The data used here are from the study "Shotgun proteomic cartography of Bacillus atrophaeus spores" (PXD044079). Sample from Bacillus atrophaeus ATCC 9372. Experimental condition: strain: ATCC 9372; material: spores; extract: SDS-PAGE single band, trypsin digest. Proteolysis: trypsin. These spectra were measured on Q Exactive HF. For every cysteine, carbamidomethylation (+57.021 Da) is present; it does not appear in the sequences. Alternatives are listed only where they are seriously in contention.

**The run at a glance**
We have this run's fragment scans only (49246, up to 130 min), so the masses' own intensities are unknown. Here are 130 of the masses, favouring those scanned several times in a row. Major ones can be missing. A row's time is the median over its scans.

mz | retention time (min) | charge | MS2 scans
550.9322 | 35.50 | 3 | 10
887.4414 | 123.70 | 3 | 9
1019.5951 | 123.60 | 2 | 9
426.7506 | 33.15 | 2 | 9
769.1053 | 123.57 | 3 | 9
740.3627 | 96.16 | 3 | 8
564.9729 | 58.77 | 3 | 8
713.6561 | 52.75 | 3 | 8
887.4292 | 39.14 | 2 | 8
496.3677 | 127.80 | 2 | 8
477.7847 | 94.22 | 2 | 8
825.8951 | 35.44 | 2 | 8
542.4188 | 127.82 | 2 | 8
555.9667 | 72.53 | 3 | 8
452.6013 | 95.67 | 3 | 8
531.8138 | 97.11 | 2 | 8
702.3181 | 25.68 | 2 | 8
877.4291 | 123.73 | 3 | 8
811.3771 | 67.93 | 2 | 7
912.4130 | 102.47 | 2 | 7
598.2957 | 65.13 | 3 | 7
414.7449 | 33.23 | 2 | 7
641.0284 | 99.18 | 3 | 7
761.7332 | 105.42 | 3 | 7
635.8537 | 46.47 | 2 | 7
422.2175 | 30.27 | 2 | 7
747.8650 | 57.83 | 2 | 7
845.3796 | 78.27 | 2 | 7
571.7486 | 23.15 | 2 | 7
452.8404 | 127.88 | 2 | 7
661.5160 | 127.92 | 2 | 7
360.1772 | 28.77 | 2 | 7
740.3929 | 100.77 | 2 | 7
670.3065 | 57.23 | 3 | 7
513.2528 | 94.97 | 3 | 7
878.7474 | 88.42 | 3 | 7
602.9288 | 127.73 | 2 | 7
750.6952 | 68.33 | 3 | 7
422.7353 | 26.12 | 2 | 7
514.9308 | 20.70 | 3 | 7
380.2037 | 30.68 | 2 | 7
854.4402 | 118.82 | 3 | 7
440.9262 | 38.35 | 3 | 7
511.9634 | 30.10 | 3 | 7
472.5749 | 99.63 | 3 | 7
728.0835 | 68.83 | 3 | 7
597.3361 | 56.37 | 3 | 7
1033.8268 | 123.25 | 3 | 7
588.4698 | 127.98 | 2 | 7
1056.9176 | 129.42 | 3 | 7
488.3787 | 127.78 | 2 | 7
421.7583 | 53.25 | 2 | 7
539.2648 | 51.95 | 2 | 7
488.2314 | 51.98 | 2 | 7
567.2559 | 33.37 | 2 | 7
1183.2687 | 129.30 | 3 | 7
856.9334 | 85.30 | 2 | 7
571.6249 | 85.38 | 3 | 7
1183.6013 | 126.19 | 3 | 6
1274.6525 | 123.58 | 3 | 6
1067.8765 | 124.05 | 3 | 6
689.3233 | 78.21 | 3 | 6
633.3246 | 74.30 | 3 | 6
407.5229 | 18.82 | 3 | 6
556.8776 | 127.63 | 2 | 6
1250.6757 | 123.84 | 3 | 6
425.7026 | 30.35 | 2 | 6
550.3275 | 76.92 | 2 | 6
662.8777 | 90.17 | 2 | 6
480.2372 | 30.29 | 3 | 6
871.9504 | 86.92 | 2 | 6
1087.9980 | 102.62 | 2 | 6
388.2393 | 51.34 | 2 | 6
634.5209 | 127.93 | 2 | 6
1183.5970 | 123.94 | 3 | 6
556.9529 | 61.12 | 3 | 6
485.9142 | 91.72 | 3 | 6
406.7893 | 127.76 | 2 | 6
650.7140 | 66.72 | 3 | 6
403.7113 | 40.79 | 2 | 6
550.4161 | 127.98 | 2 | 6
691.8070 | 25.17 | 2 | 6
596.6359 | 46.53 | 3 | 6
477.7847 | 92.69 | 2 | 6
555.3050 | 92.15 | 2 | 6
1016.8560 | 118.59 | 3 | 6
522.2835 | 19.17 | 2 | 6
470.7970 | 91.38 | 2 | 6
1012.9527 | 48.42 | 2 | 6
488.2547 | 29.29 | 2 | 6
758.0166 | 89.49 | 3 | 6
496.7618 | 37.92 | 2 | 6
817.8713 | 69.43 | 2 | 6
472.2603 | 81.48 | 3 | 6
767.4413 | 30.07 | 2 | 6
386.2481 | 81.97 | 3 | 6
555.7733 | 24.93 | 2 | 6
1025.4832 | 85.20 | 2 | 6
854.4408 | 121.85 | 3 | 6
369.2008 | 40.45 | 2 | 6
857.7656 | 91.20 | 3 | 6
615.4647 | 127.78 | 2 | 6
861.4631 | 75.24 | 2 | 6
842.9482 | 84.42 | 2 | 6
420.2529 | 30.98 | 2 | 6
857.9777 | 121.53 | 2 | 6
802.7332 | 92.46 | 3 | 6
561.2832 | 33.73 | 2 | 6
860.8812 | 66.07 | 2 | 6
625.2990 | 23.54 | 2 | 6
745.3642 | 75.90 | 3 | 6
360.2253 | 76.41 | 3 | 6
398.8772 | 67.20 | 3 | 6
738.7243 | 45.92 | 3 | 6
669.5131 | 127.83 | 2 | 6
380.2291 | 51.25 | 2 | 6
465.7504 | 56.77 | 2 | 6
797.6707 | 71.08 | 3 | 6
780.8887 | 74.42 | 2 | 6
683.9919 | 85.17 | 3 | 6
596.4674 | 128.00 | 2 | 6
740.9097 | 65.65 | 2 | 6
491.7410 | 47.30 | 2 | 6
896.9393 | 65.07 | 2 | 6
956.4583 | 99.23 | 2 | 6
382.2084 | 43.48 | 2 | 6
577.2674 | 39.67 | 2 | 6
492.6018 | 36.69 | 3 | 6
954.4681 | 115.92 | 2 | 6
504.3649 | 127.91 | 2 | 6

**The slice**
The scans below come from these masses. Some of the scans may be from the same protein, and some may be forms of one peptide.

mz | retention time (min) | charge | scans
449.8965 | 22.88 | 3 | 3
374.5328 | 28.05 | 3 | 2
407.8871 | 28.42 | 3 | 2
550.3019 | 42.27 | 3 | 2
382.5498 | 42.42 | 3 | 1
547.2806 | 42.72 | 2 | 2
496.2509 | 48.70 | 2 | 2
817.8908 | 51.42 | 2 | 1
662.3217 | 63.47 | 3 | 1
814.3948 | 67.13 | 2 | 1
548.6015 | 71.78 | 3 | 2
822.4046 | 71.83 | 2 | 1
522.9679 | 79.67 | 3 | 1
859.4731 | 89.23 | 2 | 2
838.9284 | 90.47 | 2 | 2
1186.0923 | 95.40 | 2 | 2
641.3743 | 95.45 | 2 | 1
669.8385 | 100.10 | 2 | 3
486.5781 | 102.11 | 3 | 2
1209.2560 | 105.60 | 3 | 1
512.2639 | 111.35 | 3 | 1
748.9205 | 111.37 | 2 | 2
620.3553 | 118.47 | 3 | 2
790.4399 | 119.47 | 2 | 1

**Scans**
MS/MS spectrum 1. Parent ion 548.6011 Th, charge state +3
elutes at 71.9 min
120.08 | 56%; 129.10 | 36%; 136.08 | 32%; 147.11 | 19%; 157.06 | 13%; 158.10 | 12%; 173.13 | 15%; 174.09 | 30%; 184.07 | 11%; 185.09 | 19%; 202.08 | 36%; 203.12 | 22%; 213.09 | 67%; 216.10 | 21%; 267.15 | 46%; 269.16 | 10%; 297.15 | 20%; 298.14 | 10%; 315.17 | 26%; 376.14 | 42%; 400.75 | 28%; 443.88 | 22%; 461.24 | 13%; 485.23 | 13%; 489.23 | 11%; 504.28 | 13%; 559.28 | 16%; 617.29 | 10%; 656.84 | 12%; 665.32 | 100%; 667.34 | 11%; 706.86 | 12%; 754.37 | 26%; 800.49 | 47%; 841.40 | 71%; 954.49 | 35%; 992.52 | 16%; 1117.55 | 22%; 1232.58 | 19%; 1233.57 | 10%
Candidate peptides:
1) NSLPDYLSSYKNDK | 99%
Protein: Iron-siderophore ABC transporter (Binding lipoprotein) (BATR1942_20615, A0ABM5M4E2)
Explained peaks: 147.11 y1 | 504.28 y4 | 667.34 y5 | 754.37 y6 | 841.40 y7 | 954.49 y8 | 1117.55 y9 | 559.28 y9++ | 1232.58 y10 | 665.32 y11++ | 443.88 y11+++ | 202.08 b2 | 315.17 b3 | 129.10 y1-H2O | 184.07 b2-H2O | 297.15 b3-H2O | 298.14 b3-NH3 | 174.09 a2 | 185.09 int(PD-CO) | 213.09 int(PD) | 489.23 int(LPDY) | 136.08 Y immonium

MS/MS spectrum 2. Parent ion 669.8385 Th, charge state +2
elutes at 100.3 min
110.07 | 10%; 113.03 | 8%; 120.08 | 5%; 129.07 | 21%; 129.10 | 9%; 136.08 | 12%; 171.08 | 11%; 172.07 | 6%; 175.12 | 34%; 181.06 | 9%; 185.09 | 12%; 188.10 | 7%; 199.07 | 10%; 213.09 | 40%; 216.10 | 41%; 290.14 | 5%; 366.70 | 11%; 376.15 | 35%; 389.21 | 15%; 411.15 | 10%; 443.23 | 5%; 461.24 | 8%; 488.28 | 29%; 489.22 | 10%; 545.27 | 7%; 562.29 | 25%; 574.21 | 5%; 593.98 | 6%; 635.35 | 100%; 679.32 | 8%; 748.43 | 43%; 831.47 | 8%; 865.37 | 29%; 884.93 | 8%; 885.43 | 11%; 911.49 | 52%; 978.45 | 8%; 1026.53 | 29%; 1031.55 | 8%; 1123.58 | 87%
Candidate peptides:
1) TNPDYLFVVDR | 99%
Protein: Iron-siderophore ABC transporter (Binding lipoprotein) (BATR1942_20615, A0ABM5M4E2)
Explained peaks: 175.12 y1 | 290.14 y2 | 389.21 y3 | 488.28 y4 | 635.35 y5 | 748.43 y6 | 911.49 y7 | 1026.53 y8 | 1123.58 y9 | 562.29 y9++ | 216.10 b2 | 199.07 b2-NH3 | 411.15 b4-NH3 | 574.21 b5-NH3 | 188.10 a2 | 185.09 int(PD-CO) | 213.09 int(PD) | 376.15 int(PDY) | 461.24 int(FVVD) | 120.08 F immonium | 136.08 Y immonium

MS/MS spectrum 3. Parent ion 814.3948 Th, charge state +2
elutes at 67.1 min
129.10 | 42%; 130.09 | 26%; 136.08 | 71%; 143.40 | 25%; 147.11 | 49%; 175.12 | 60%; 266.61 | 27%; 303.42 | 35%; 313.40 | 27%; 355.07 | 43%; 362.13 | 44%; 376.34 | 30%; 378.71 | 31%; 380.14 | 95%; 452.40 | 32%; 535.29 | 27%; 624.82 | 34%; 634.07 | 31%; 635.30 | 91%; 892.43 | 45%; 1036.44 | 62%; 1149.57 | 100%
Candidate peptides:
1) YTDVGSLKEPDFEK | 90%
Protein: Iron-siderophore ABC transporter (Binding lipoprotein) (BATR1942_20615, A0ABM5M4E2)
Explained peaks: 147.11 y1 | 635.30 y5 | 892.43 y7 | 1149.57 y10 | 624.82 y11++ | 380.14 b3 | 129.10 y1-H2O | 130.09 y1-NH3 | 362.13 b3-H2O | 136.08 Y immonium

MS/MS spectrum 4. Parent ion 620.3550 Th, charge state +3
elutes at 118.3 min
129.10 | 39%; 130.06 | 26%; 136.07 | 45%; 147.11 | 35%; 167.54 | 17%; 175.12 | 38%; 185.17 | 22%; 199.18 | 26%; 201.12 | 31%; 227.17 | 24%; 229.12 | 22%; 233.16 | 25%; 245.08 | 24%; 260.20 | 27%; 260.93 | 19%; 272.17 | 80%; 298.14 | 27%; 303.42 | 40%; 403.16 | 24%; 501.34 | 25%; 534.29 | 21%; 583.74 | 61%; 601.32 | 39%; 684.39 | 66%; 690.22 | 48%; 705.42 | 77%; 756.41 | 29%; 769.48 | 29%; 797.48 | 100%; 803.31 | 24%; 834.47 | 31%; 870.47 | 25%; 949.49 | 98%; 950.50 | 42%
Candidate peptides:
1) KIVLDDLIDEGFGALIK | 99%
Protein: Acetoin reductase/2,3-butanediol dehydrogenase (BATR1942_00630, A0ABM5LTJ7)
Explained peaks: 147.11 y1 | 260.20 y2 | 501.34 y5 | 834.47 y8 | 684.39 b6 | 797.48 b7 | 129.10 y1-H2O | 769.48 a7

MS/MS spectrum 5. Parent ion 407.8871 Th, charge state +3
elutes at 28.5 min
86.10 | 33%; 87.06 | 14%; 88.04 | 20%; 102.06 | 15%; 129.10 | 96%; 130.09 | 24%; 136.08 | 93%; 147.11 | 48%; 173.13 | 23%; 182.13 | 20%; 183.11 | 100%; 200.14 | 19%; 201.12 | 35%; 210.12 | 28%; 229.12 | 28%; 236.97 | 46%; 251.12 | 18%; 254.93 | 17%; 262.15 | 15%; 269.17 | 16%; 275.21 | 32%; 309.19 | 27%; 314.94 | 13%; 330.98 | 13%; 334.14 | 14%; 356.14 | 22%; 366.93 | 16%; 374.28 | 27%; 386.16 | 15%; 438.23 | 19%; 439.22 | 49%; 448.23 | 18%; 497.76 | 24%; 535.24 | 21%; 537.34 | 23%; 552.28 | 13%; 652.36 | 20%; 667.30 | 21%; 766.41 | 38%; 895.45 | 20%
Candidate peptides:
1) QVVENDYVKK | 99%
Protein: Iron-siderophore ABC transporter (Binding lipoprotein) (BATR1942_20615, A0ABM5M4E2)
Explained peaks: 147.11 y1 | 275.21 y2 | 374.28 y3 | 537.34 y4 | 269.17 y4++ | 652.36 y5 | 766.41 y6 | 895.45 y7 | 448.23 y7++ | 497.76 y8++ | 129.10 y1-H2O | 130.09 y1-NH3 | 210.12 b2-H2O | 309.19 b3-H2O | 438.23 b4-H2O | 552.28 b5-H2O | 667.30 b6-H2O | 200.14 a2 | 201.12 int(VE-CO) | 229.12 int(VE) | 87.06 N immonium | 88.04 D immonium | 102.06 E immonium | 136.08 Y immonium

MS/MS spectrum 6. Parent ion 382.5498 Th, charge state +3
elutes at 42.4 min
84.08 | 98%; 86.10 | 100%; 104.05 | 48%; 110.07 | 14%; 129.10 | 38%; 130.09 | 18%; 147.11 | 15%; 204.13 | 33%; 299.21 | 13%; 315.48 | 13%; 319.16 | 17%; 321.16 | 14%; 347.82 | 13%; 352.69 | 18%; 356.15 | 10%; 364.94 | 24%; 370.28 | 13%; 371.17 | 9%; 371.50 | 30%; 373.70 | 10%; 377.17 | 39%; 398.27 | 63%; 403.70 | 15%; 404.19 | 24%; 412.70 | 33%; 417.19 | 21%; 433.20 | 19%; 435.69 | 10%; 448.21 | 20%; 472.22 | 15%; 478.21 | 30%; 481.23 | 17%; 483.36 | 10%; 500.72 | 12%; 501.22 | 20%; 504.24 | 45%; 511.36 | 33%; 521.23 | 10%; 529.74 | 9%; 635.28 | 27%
Candidate peptides:
1) KGLVIMANDGK | 99%
Protein: Iron-siderophore ABC transporter (Binding lipoprotein) (BATR1942_20615, A0ABM5M4E2)
Explained peaks: 147.11 y1 | 204.13 y2 | 319.16 y3 | 433.20 y4 | 504.24 y5 | 635.28 y6 | 299.21 b3 | 398.27 b4 | 511.36 b5 | 129.10 y1-H2O | 130.09 y1-NH3 | 370.28 a4 | 483.36 a5 | 84.08 K-NH3 immonium | 86.10 L/I immonium | 104.05 M immonium

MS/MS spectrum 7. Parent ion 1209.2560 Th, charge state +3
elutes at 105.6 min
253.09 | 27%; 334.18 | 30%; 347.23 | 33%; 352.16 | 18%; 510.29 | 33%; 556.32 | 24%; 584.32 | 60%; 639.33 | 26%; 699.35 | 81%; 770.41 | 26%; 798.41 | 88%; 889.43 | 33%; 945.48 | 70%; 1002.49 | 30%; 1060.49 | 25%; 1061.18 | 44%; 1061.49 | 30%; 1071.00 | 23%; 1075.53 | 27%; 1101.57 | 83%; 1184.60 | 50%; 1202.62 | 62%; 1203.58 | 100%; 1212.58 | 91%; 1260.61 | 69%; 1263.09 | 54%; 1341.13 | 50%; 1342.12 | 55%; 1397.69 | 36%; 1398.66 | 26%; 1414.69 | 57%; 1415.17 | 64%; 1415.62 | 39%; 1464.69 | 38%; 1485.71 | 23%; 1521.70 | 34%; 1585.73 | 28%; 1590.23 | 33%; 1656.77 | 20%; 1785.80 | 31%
Candidate peptides:
1) YGLIHDVFGVTPADQNIEASTHGQSVSYEYISK | 99%
Protein: Iron-siderophore ABC transporter (Binding lipoprotein) (BATR1942_20615, A0ABM5M4E2)
Explained peaks: 347.23 y3 | 510.29 y4 | 639.33 y5 | 889.43 y7 | 1075.53 y9 | 1203.58 y10 | 1260.61 y11 | 1397.69 y12 | 1585.73 y14 | 1656.77 y15 | 1785.80 y16 | 1071.00 y19++ | 1212.58 y22++ | 1263.09 y23++ | 1341.13 y25++ | 1414.69 y26++ | 1521.70 y28++ | 1590.23 y29++ | 334.18 b3 | 584.32 b5 | 699.35 b6 | 798.41 b7 | 945.48 b8 | 1002.49 b9 | 1101.57 b10 | 1202.62 b11 | 1485.71 b14 | 1184.60 b11-H2O | 556.32 a5 | 770.41 a7 | 253.09 int(HD) | 352.16 int(HDV)

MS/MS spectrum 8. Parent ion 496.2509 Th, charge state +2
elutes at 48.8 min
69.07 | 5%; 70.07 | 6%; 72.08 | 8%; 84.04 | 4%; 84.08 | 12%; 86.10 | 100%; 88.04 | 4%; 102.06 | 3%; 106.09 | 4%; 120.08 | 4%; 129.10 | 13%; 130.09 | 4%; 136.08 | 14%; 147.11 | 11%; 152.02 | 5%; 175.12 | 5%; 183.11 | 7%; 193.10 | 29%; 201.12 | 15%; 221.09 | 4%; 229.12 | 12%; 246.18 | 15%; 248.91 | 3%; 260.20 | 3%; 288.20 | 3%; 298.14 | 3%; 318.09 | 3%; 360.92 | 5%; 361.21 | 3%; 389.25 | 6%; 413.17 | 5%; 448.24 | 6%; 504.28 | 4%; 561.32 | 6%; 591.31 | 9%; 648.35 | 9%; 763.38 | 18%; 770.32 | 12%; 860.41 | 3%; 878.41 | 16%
Candidate peptides:
1) IDDSISDVK | 99%
Protein: Iron-siderophore ABC transporter (Binding lipoprotein) (BATR1942_20615, A0ABM5M4E2)
Explained peaks: 147.11 y1 | 246.18 y2 | 361.21 y3 | 448.24 y4 | 561.32 y5 | 648.35 y6 | 763.38 y7 | 878.41 y8 | 229.12 b2 | 129.10 y1-H2O | 130.09 y1-NH3 | 413.17 b4-H2O | 201.12 a2 | 318.09 int(DDS) | 72.08 V immonium | 84.08 K-NH3 immonium | 86.10 L/I immonium | 88.04 D immonium

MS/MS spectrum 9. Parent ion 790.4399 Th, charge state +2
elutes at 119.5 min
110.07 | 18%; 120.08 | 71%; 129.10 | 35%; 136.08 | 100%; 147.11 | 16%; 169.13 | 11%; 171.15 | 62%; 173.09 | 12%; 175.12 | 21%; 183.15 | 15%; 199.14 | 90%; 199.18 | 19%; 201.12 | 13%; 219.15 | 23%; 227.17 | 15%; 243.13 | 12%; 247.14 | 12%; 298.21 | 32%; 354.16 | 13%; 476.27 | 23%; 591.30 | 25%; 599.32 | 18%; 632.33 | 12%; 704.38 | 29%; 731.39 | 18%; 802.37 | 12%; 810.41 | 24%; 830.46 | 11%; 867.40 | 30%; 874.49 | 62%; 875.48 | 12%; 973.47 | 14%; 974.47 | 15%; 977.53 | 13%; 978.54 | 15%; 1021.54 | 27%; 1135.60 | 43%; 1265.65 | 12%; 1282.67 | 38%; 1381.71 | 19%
Candidate peptides:
1) VVVFNFGILDTLDK | 99%
Protein: Iron-siderophore ABC transporter (Binding lipoprotein) (BATR1942_20615, A0ABM5M4E2)
Explained peaks: 147.11 y1 | 476.27 y4 | 591.30 y5 | 704.38 y6 | 874.49 y8 | 1135.60 y10 | 1282.67 y11 | 199.14 b2 | 298.21 b3 | 129.10 y1-H2O | 1265.65 y11-NH3 | 171.15 a2 | 199.18 int(IL-CO) | 219.15 int(VF-CO) | 227.17 int(IL) | 247.14 int(VF) | 120.08 F immonium

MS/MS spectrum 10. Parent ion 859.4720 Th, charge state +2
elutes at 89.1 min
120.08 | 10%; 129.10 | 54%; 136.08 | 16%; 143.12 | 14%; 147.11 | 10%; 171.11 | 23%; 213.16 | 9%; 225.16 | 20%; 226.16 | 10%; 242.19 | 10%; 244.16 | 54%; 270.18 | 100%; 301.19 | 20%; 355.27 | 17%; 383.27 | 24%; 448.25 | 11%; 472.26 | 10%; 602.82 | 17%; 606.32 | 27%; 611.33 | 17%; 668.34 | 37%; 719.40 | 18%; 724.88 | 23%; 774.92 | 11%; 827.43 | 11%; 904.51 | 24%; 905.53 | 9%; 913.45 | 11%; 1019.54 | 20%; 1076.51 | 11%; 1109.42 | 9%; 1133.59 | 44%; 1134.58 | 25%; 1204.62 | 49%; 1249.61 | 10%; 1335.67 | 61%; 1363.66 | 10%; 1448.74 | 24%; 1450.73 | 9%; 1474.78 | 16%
Candidate peptides:
1) GLVIMANDGKISAFGPK | 99%
Protein: Iron-siderophore ABC transporter (Binding lipoprotein) (BATR1942_20615, A0ABM5M4E2)
Explained peaks: 147.11 y1 | 244.16 y2 | 301.19 y3 | 448.25 y4 | 606.32 y6 | 719.40 y7 | 904.51 y9 | 1019.54 y10 | 1133.59 y11 | 1204.62 y12 | 602.82 y12++ | 1335.67 y13 | 668.34 y13++ | 1448.74 y14 | 724.88 y14++ | 171.11 b2 | 270.18 b3 | 383.27 b4 | 1474.78 b15 | 129.10 y1-H2O | 226.16 y2-H2O | 143.12 a2 | 242.19 a3 | 355.27 a4 | 213.16 int(LV) | 120.08 F immonium

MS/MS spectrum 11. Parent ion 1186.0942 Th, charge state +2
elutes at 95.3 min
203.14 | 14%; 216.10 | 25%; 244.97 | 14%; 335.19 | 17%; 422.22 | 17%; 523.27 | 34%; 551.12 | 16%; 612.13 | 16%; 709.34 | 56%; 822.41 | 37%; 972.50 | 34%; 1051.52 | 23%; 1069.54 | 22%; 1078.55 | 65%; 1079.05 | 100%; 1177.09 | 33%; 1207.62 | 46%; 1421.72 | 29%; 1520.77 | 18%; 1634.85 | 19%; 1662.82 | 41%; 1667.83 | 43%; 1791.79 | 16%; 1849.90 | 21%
Compared with scan 2, this peptide measures about 1032.51 Da heavier. Shared peaks include that scan's b2. Shifted by that mass, divided by the ion's charge: that scan's y1 to 1207.62 (y12 here), y3 to 1421.72 (y14 here), y4 to 1520.77 (y15 here), y5 to 1667.83 (y16 here), y9++ to 1078.55 (y20++ here).
Candidate peptides:
1) TNPDYLFVVDRGTAIGETSSTK | 99%
Protein: Iron-siderophore ABC transporter (Binding lipoprotein) (BATR1942_20615, A0ABM5M4E2)
Explained peaks: 335.19 y3 | 422.22 y4 | 523.27 y5 | 709.34 y7 | 822.41 y8 | 1051.52 y11 | 1207.62 y12 | 1421.72 y14 | 1520.77 y15 | 1667.83 y16 | 972.50 y18++ | 1078.55 y20++ | 216.10 b2 | 1662.82 b15 | 1069.54 y20-H2O++ | 1634.85 a15 | 1177.09 p-H2O++ | 1079.05 y20++ iso1

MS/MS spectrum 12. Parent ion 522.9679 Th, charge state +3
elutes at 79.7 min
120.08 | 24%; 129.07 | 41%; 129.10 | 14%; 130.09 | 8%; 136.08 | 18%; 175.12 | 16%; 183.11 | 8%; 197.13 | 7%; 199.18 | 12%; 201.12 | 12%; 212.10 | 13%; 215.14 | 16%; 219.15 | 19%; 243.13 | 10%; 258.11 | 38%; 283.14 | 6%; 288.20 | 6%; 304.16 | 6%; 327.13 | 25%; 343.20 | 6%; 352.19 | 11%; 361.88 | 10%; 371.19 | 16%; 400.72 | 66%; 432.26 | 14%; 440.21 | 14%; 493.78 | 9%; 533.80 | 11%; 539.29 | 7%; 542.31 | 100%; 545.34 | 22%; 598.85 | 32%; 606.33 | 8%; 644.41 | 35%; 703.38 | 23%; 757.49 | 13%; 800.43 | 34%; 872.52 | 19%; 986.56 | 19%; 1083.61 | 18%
Candidate peptides:
1) GAEILPNDIVIKER | 99%
Protein: Acetoin reductase/2,3-butanediol dehydrogenase (BATR1942_00630, A0ABM5LTJ7)
Explained peaks: 175.12 y1 | 304.16 y2 | 432.26 y3 | 545.34 y4 | 644.41 y5 | 757.49 y6 | 872.52 y7 | 986.56 y8 | 493.78 y8++ | 1083.61 y9 | 542.31 y9++ | 598.85 y10++ | 129.07 b2 | 258.11 b3 | 371.19 b4 | 533.80 y9-NH3++ | 343.20 a4 | 212.10 int(PN) | 215.14 int(EI-CO) | 243.13 int(EI) | 327.13 int(PND) | 440.21 int(LPND)

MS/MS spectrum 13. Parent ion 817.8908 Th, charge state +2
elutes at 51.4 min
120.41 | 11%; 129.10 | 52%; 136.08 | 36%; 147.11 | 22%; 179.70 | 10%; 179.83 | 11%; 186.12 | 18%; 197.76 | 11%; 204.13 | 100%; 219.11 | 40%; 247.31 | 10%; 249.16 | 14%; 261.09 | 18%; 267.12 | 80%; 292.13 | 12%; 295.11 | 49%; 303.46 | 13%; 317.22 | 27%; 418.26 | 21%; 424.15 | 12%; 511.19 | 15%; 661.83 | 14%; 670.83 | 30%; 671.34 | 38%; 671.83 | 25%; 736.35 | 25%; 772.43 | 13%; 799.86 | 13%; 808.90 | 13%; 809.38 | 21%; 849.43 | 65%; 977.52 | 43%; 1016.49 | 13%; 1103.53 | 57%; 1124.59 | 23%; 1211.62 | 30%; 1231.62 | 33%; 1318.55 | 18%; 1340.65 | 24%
Candidate peptides:
1) YMESFKSNTETIGK | 99%
Protein: Iron-siderophore ABC transporter (Binding lipoprotein) (BATR1942_20615, A0ABM5M4E2)
Explained peaks: 147.11 y1 | 204.13 y2 | 317.22 y3 | 418.26 y4 | 849.43 y8 | 977.52 y9 | 1124.59 y10 | 1211.62 y11 | 1340.65 y12 | 670.83 y12++ | 736.35 y13++ | 295.11 b2 | 424.15 b3 | 511.19 b4 | 1318.55 b11 | 129.10 y1-H2O | 186.12 y2-H2O | 661.83 y12-H2O++ | 267.12 a2 | 808.90 p-H2O++ | 809.38 p-NH3++ | 261.09 int(ME) | 136.08 Y immonium | 671.34 y12++ iso1
Apparently also in the isolation window: LYQKSEDIQNELR (2+, m/z 818.43): 772.43 y6 | 1016.49 y8 | 1103.53 y9 | 1231.62 y10

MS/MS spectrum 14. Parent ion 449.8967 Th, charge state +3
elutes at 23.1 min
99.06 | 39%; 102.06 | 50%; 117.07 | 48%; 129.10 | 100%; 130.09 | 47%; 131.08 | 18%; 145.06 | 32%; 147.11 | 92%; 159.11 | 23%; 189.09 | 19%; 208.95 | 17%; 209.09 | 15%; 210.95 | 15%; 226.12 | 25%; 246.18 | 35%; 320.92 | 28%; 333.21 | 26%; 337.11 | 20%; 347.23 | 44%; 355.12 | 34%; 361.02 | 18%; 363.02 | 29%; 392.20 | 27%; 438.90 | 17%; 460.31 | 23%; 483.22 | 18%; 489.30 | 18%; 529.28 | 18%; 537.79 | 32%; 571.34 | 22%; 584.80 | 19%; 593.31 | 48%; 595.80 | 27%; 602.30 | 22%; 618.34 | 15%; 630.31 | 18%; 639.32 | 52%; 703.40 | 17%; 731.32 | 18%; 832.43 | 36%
Candidate peptides:
1) GSENKEDQITVK | 99%
Protein: Iron-siderophore ABC transporter (Binding lipoprotein) (BATR1942_20615, A0ABM5M4E2)
Explained peaks: 147.11 y1 | 246.18 y2 | 347.23 y3 | 460.31 y4 | 703.40 y6 | 832.43 y7 | 537.79 y9++ | 145.06 b2 | 129.10 y1-H2O | 130.09 y1-NH3 | 571.34 y5-NH3 | 529.28 y9-NH3++ | 593.31 y10-H2O++ | 117.07 a2 | 102.06 E immonium

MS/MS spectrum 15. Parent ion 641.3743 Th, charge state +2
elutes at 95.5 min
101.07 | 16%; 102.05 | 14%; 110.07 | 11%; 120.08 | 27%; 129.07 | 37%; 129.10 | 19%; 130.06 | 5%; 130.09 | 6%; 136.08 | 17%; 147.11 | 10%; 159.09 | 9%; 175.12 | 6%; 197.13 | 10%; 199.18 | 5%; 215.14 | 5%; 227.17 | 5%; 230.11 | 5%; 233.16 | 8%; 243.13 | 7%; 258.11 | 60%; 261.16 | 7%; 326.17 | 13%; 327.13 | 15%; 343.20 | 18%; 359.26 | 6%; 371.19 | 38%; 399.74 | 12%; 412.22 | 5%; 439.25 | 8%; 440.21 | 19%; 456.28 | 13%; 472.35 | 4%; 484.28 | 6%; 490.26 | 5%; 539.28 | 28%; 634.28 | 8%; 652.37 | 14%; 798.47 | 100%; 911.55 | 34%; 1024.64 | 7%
Relative to scan 12, this peptide measures about 285.15 Da lighter. Shared peaks include that scan's b2, b3 and b4. Moved by the same mass, divided by the ion's charge: scan 12's y3 to 147.11 (y1 here), y5 to 359.26 (y3 here), y6 to 472.35 (y4 here), y9 to 798.47 (y7 here), y9++ to 399.74 (y7++ here).
Candidate peptides:
1) GAEILPNDIVIK | 99%
Protein: Acetoin reductase/2,3-butanediol dehydrogenase (BATR1942_00630, A0ABM5LTJ7)
Explained peaks: 147.11 y1 | 359.26 y3 | 472.35 y4 | 798.47 y7 | 399.74 y7++ | 911.55 y8 | 456.28 y8++ | 1024.64 y9 | 129.07 b2 | 258.11 b3 | 371.19 b4 | 484.28 b5 | 129.10 y1-H2O | 130.09 y1-NH3 | 101.07 a2 | 230.11 a3 | 343.20 a4 | 199.18 int(IL-CO) | 215.14 int(EI-CO) | 227.17 int(IL) | 243.13 int(EI) | 327.13 int(PND) | 440.21 int(LPND) | 539.28 int(PNDIV) | 652.37 int(PNDIVI) | 102.05 E immonium

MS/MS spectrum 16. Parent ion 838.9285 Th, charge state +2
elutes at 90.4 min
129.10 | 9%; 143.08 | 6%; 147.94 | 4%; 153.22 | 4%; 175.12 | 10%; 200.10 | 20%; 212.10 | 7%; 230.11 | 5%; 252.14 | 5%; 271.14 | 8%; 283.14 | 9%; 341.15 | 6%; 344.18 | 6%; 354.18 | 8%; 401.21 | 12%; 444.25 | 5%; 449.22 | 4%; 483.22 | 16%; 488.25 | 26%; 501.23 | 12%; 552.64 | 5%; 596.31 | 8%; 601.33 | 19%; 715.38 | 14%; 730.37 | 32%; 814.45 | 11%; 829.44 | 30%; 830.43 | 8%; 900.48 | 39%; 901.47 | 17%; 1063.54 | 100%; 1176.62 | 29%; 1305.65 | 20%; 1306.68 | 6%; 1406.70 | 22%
Candidate peptides:
1) AAGATEIYAVELSPER | 99%
Protein: Acetoin reductase/2,3-butanediol dehydrogenase (BATR1942_00630, A0ABM5LTJ7)
Explained peaks: 175.12 y1 | 401.21 y3 | 488.25 y4 | 601.33 y5 | 730.37 y6 | 829.44 y7 | 900.48 y8 | 1063.54 y9 | 1176.62 y10 | 1305.65 y11 | 1406.70 y12 | 143.08 b2 | 200.10 b3 | 271.14 b4 | 501.23 b6 | 354.18 b5-H2O | 483.22 b6-H2O | 596.31 b7-H2O | 230.11 int(GAT) | 344.18 int(TEI)

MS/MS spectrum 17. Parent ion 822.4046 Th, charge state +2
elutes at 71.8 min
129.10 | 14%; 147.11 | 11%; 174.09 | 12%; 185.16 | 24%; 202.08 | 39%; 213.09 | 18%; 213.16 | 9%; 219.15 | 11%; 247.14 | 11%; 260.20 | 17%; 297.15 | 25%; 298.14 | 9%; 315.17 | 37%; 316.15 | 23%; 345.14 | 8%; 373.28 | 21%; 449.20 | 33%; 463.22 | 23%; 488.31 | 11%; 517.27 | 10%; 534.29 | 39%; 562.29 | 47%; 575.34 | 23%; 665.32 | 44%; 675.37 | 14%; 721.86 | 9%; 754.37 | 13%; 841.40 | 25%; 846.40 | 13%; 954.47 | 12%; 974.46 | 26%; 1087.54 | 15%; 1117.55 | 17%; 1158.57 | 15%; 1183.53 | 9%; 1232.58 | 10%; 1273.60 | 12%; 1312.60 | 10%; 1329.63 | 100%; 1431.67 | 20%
The same neutral mass as scan 1, in a different charge state and at about the same time. The peaks in common include that scan's b2, b3, y1, y6, y7, y9, y10 and y11++.
Candidate peptides:
1) NSLPDYLSSYKNDK | 90%
Protein: Iron-siderophore ABC transporter (Binding lipoprotein) (BATR1942_20615, A0ABM5M4E2)
Explained peaks: 147.11 y1 | 754.37 y6 | 841.40 y7 | 1117.55 y9 | 1232.58 y10 | 1329.63 y11 | 665.32 y11++ | 721.86 y12++ | 202.08 b2 | 315.17 b3 | 129.10 y1-H2O | 1312.60 y11-NH3 | 297.15 b3-H2O | 298.14 b3-NH3 | 174.09 a2 | 213.09 int(PD)
Apparently also in the isolation window: VISADALQDQEEVAR (2+, m/z 822.42): 213.16 b2 | 846.40 y7 | 974.46 y8 | 1087.54 y9 | 1158.57 y10 | 1273.60 y11 | 1431.67 y13

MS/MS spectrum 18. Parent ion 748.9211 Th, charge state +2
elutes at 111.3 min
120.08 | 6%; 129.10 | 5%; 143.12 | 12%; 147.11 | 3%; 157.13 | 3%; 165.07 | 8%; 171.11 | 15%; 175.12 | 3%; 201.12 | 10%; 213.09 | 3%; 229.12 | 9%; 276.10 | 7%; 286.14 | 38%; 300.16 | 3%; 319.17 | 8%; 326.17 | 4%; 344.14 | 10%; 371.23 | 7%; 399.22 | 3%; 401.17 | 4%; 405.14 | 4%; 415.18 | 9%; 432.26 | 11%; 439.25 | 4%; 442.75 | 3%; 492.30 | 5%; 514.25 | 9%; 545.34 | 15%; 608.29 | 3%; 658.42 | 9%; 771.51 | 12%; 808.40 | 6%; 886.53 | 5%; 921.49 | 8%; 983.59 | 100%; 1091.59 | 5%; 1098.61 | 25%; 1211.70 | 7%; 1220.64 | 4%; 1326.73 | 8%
Candidate peptides:
1) VADLDPDLIIISGR | 99%
Protein: Iron-siderophore ABC transporter (Binding lipoprotein) (BATR1942_20615, A0ABM5M4E2)
Explained peaks: 175.12 y1 | 319.17 y3 | 432.26 y4 | 545.34 y5 | 658.42 y6 | 771.51 y7 | 886.53 y8 | 983.59 y9 | 492.30 y9++ | 1098.61 y10 | 1211.70 y11 | 1326.73 y12 | 171.11 b2 | 286.14 b3 | 399.22 b4 | 514.25 b5 | 143.12 a2 | 371.23 a4 | 201.12 int(IS) | 213.09 int(DP) | 229.12 int(DL) | 300.16 int(ADL) | 326.17 int(LDP) | 344.14 int(DLD) | 415.18 int(ADLD) | 439.25 int(PDLI)

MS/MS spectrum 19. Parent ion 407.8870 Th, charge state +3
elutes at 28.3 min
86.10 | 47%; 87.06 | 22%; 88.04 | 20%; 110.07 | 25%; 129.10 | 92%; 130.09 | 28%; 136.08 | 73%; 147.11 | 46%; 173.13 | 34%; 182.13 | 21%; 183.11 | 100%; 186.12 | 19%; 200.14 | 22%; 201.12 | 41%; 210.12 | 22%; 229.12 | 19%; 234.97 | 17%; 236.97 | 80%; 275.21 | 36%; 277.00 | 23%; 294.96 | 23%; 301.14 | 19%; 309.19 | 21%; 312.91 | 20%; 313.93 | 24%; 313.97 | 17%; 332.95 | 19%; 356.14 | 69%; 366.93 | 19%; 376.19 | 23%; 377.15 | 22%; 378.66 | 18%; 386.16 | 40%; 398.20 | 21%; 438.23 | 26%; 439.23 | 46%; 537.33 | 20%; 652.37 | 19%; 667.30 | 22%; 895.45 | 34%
Same precursor as scan 5 and at about the same time. Recurring here: scan 5's y1, y2, y4, y5 and y7.
Candidate peptides:
1) QVVENDYVKK | 99%
Protein: Iron-siderophore ABC transporter (Binding lipoprotein) (BATR1942_20615, A0ABM5M4E2)
Explained peaks: 147.11 y1 | 275.21 y2 | 537.33 y4 | 652.37 y5 | 895.45 y7 | 129.10 y1-H2O | 130.09 y1-NH3 | 210.12 b2-H2O | 309.19 b3-H2O | 438.23 b4-H2O | 439.23 b4-NH3 | 667.30 b6-H2O | 200.14 a2 | 87.06 N immonium | 88.04 D immonium | 136.08 Y immonium

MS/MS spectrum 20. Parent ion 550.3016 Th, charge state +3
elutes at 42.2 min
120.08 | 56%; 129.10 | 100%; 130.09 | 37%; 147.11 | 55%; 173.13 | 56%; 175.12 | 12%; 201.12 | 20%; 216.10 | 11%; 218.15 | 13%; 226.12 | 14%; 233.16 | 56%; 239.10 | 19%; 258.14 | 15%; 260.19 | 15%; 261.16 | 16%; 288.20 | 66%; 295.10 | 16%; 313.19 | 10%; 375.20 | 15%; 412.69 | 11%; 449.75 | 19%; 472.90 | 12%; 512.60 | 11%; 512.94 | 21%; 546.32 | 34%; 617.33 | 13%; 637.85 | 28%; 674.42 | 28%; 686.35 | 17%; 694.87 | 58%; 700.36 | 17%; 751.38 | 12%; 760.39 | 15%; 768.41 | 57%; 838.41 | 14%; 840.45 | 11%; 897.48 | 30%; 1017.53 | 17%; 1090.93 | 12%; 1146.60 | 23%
Candidate peptides:
1) IFNKEDEVKSQLAK | 99%
Protein: Iron-siderophore ABC transporter (Binding lipoprotein) (BATR1942_20615, A0ABM5M4E2)
Explained peaks: 147.11 y1 | 218.15 y2 | 546.32 y5 | 674.42 y6 | 1146.60 y10 | 637.85 y11++ | 694.87 y12++ | 768.41 y13++ | 261.16 b2 | 375.20 b3 | 129.10 y1-H2O | 130.09 y1-NH3 | 201.12 y2-NH3 | 686.35 y12-NH3++ | 233.16 a2 | 216.10 int(SQ) | 258.14 int(KE) | 313.19 int(QLA) | 120.08 F immonium

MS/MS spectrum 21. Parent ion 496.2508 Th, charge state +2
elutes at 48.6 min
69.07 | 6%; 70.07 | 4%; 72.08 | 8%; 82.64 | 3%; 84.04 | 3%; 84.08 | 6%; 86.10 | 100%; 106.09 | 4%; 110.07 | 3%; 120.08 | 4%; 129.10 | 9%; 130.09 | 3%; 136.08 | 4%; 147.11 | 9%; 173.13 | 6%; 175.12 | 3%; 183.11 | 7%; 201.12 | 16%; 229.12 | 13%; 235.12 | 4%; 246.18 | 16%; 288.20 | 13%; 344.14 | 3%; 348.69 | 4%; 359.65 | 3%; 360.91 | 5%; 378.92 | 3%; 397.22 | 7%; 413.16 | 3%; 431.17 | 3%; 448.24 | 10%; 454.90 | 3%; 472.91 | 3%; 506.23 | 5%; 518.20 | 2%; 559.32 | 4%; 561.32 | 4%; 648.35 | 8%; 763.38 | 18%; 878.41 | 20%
Same precursor as scan 8 and at about the same time. Shared peaks include that scan's b2, y1, y2, y4, y5, y6, y7 and y8.
Candidate peptides:
1) IDDSISDVK | 99%
Protein: Iron-siderophore ABC transporter (Binding lipoprotein) (BATR1942_20615, A0ABM5M4E2)
Explained peaks: 147.11 y1 | 246.18 y2 | 448.24 y4 | 561.32 y5 | 648.35 y6 | 763.38 y7 | 878.41 y8 | 229.12 b2 | 344.14 b3 | 431.17 b4 | 129.10 y1-H2O | 130.09 y1-NH3 | 413.16 b4-H2O | 201.12 a2 | 72.08 V immonium | 84.08 K-NH3 immonium | 86.10 L/I immonium

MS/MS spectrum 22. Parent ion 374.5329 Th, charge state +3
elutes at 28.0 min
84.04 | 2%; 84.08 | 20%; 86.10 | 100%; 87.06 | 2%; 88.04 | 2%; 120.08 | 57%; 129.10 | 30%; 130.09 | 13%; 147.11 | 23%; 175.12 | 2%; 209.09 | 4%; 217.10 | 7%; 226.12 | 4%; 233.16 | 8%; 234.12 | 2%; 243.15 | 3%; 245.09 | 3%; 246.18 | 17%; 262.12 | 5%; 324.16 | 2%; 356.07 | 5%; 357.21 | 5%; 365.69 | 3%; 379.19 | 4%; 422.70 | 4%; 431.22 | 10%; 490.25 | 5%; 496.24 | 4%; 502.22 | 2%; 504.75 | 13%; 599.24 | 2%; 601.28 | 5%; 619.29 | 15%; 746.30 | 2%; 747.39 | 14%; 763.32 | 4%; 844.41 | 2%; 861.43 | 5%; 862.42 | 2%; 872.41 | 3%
Against scan 20, this peptide measures about 527.31 Da lighter. Recurring here: scan 20's y1. Shifted by that mass, divided by the ion's charge: that scan's y10 to 619.29 (y5 here), y12++ to 431.22 (y7++ here), y13++ to 504.75 (y8++ here).
Candidate peptides:
1) IFNKEDEVK | 99%
Protein: Iron-siderophore ABC transporter (Binding lipoprotein) (BATR1942_20615, A0ABM5M4E2)
Explained peaks: 147.11 y1 | 246.18 y2 | 490.25 y4 | 619.29 y5 | 747.39 y6 | 861.43 y7 | 431.22 y7++ | 504.75 y8++ | 129.10 y1-H2O | 130.09 y1-NH3 | 357.21 y3-H2O | 601.28 y5-H2O | 365.69 y6-NH3++ | 844.41 y7-NH3 | 422.70 y7-NH3++ | 496.24 y8-NH3++ | 243.15 b2-H2O | 233.16 a2 | 234.12 int(FN-CO) | 262.12 int(FN) | 84.04 E-H2O immonium | 84.08 K-NH3 immonium | 86.10 L/I immonium | 87.06 N immonium | 88.04 D immonium | 120.08 F immonium

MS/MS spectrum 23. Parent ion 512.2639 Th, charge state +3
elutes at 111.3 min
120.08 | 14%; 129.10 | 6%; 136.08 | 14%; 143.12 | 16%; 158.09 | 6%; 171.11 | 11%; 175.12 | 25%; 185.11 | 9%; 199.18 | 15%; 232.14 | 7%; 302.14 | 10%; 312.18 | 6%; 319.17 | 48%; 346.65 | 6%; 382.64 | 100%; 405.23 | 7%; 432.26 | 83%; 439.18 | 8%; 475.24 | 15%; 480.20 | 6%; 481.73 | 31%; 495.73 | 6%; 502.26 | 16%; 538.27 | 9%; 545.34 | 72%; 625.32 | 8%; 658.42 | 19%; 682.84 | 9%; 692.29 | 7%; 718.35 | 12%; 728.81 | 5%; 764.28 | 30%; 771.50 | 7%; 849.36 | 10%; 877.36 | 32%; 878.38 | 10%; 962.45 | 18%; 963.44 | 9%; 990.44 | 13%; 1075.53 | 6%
Compared with scan 18, this peptide measures about 37.94 Da heavier. The peaks in common include scan 18's b2, y1, y3, y4, y5, y6 and y7.
Candidate peptides:
1) VADLDPDLIIISGR with a calcium ion in place of two protons (+37.947 Da); the site is not settled | 90%
Protein: Iron-siderophore ABC transporter (Binding lipoprotein) (BATR1942_20615, A0ABM5M4E2)
Explained peaks: 175.12 y1 | 232.14 y2 | 319.17 y3 | 432.26 y4 | 545.34 y5 | 658.42 y6 | 771.50 y7 | 625.32 y11++ | 682.84 y12++ | 718.35 y13++ | 171.11 b2 | 764.28 b7 | 877.36 b8 | 990.44 b9 | 158.09 y1-NH3 | 302.14 y3-NH3 | 502.26 y9-H2O++ | 143.12 a2 | 849.36 a8 | 962.45 a9

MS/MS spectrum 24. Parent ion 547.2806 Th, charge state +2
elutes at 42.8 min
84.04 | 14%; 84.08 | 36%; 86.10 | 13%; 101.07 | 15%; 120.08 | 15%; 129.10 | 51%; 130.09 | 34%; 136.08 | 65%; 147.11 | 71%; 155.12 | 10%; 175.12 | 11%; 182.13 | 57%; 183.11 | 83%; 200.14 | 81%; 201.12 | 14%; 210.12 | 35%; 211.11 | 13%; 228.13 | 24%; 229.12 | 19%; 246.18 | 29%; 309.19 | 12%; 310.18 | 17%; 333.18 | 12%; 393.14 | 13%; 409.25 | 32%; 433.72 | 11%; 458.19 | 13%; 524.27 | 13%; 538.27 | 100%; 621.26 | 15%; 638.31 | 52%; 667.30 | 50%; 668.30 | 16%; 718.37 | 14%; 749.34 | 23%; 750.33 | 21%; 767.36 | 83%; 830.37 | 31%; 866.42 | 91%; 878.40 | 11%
Against scan 19, this peptide measures about 128.09 Da lighter. Recurring here: scan 19's y1. Shifted by that mass: that scan's y4 to 409.25 (y3 here), y5 to 524.27 (y4 here), y7 to 767.36 (y6 here).
Candidate peptides:
1) QVVENDYVK | 99%
Protein: Iron-siderophore ABC transporter (Binding lipoprotein) (BATR1942_20615, A0ABM5M4E2)
Explained peaks: 147.11 y1 | 246.18 y2 | 409.25 y3 | 524.27 y4 | 638.31 y5 | 767.36 y6 | 866.42 y7 | 433.72 y7++ | 228.13 b2 | 129.10 y1-H2O | 130.09 y1-NH3 | 749.34 y6-H2O | 750.33 y6-NH3 | 210.12 b2-H2O | 211.11 b2-NH3 | 309.19 b3-H2O | 310.18 b3-NH3 | 667.30 b6-H2O | 668.30 b6-NH3 | 830.37 b7-H2O | 101.07 a1 | 200.14 a2 | 538.27 p-H2O++ | 201.12 int(VE-CO) | 229.12 int(VE) | 393.14 int(NDY) | 458.19 int(VEND) | 84.04 E-H2O immonium | 84.08 K-NH3 immonium | 136.08 Y immonium

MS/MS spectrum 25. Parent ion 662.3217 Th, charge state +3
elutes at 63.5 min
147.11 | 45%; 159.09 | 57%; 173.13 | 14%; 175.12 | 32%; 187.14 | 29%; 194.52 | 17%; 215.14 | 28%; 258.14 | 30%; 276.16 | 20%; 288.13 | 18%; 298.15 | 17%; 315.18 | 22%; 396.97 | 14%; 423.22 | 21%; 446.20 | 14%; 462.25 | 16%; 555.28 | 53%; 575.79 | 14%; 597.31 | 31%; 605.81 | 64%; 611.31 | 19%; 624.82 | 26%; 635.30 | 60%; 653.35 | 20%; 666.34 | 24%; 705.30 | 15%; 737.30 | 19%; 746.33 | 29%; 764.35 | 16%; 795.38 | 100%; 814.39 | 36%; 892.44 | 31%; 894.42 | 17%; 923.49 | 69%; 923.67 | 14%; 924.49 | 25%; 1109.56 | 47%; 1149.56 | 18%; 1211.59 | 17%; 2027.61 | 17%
Compared with scan 3, the neutral mass is about 357.17 Da heavier. Recurring here: that scan's y1, y5, y7 and y11++. Moved by the same mass: scan 3's b3 to 737.30 (b6 here).
Candidate peptides:
1) NDKYTDVGSLKEPDFEK | 99%
Protein: Iron-siderophore ABC transporter (Binding lipoprotein) (BATR1942_20615, A0ABM5M4E2)
Explained peaks: 147.11 y1 | 276.16 y2 | 423.22 y3 | 635.30 y5 | 764.35 y6 | 892.44 y7 | 624.82 y11++ | 814.39 y14++ | 737.30 b6 | 611.31 b11++ | 258.14 y2-H2O | 746.33 y6-H2O

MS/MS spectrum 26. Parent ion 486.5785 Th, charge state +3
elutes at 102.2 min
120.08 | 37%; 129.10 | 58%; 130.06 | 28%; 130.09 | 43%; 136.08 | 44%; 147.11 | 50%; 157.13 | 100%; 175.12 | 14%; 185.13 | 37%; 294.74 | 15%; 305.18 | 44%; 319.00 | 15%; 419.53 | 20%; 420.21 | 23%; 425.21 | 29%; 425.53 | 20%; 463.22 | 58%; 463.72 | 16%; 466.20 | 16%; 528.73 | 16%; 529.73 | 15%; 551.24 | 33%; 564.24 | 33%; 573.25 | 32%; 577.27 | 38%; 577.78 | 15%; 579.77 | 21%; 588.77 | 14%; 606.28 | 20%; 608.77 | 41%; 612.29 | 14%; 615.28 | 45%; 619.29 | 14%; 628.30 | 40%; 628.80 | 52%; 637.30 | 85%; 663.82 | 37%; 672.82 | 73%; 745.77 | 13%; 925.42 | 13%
Candidate peptides:
1) IAPTIYLDIDSAK plus a calcium ion in place of two protons (+37.947 Da), site not determined | 90%
Protein: Iron-siderophore ABC transporter (Binding lipoprotein) (BATR1942_20615, A0ABM5M4E2)
Explained peaks: 147.11 y1 | 305.18 y3 | 420.21 y4 | 588.77 y10++ | 637.30 y11++ | 425.21 y11+++ | 672.82 y12++ | 185.13 b2 | 925.42 b8 | 129.10 y1-H2O | 130.09 y1-NH3 | 529.73 y9-NH3++ | 579.77 y10-H2O++ | 628.30 y11-H2O++ | 628.80 y11-NH3++ | 663.82 y12-H2O++ | 157.13 a2 | 136.08 Y immonium

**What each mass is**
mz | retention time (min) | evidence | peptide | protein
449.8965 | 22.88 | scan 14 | GSENKEDQITVK | Iron-siderophore ABC transporter (Binding lipoprotein) (A0ABM5M4E2)
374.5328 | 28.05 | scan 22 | IFNKEDEVK | Iron-siderophore ABC transporter (Binding lipoprotein) (A0ABM5M4E2)
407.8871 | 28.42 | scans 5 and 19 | QVVENDYVKK | Iron-siderophore ABC transporter (Binding lipoprotein) (A0ABM5M4E2)
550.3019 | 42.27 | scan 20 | IFNKEDEVKSQLAK | Iron-siderophore ABC transporter (Binding lipoprotein) (A0ABM5M4E2)
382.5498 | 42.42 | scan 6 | KGLVIMANDGK | Iron-siderophore ABC transporter (Binding lipoprotein) (A0ABM5M4E2)
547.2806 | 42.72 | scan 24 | QVVENDYVK | Iron-siderophore ABC transporter (Binding lipoprotein) (A0ABM5M4E2)
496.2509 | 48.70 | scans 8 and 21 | IDDSISDVK | Iron-siderophore ABC transporter (Binding lipoprotein) (A0ABM5M4E2)
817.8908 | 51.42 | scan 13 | YMESFKSNTETIGK | Iron-siderophore ABC transporter (Binding lipoprotein) (A0ABM5M4E2)
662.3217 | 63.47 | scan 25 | NDKYTDVGSLKEPDFEK | Iron-siderophore ABC transporter (Binding lipoprotein) (A0ABM5M4E2)
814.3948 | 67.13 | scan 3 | YTDVGSLKEPDFEK | Iron-siderophore ABC transporter (Binding lipoprotein) (A0ABM5M4E2)
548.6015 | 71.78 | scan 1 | NSLPDYLSSYKNDK | Iron-siderophore ABC transporter (Binding lipoprotein) (A0ABM5M4E2)
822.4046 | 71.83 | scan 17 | NSLPDYLSSYKNDK | Iron-siderophore ABC transporter (Binding lipoprotein) (A0ABM5M4E2)
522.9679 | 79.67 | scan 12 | GAEILPNDIVIKER | Acetoin reductase/2,3-butanediol dehydrogenase (A0ABM5LTJ7)
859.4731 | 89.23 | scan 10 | GLVIMANDGKISAFGPK | Iron-siderophore ABC transporter (Binding lipoprotein) (A0ABM5M4E2)
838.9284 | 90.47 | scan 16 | AAGATEIYAVELSPER | Acetoin reductase/2,3-butanediol dehydrogenase (A0ABM5LTJ7)
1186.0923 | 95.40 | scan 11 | TNPDYLFVVDRGTAIGETSSTK | Iron-siderophore ABC transporter (Binding lipoprotein) (A0ABM5M4E2)
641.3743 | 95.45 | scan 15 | GAEILPNDIVIK | Acetoin reductase/2,3-butanediol dehydrogenase (A0ABM5LTJ7)
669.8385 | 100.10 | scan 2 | TNPDYLFVVDR | Iron-siderophore ABC transporter (Binding lipoprotein) (A0ABM5M4E2)
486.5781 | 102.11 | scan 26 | IAPTIYLDIDSAK with a calcium ion in place of two protons (+37.947 Da) (unlocalised) | Iron-siderophore ABC transporter (Binding lipoprotein) (A0ABM5M4E2)
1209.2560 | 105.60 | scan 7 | YGLIHDVFGVTPADQNIEASTHGQSVSYEYISK | Iron-siderophore ABC transporter (Binding lipoprotein) (A0ABM5M4E2)
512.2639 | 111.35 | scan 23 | VADLDPDLIIISGR with a calcium ion in place of two protons (+37.947 Da); the site is not settled | Iron-siderophore ABC transporter (Binding lipoprotein) (A0ABM5M4E2)
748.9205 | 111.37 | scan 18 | VADLDPDLIIISGR | Iron-siderophore ABC transporter (Binding lipoprotein) (A0ABM5M4E2)
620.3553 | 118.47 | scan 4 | KIVLDDLIDEGFGALIK | Acetoin reductase/2,3-butanediol dehydrogenase (A0ABM5LTJ7)
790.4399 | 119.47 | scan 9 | VVVFNFGILDTLDK | Iron-siderophore ABC transporter (Binding lipoprotein) (A0ABM5M4E2)

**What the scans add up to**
- Scans 1, 2, 3, 5, 6, 7, 8, 9, 10, 11, 13, 14, 17, 18, 19, 20, 21, 22, 23, 24, 25 and 26: 18 peptides of Iron-siderophore ABC transporter (Binding lipoprotein) (BATR1942_20615, A0ABM5M4E2). These scans cover residues 29-40, 57-70, 83-124, 135-184, 193-210 and 213-277 of its 317 residues.
- Scans 4, 12, 15 and 16: 4 peptides of Acetoin reductase/2,3-butanediol dehydrogenase (BATR1942_00630, A0ABM5LTJ7). These scans cover residues 190-205, 272-285 and 318-334 of its 346 residues.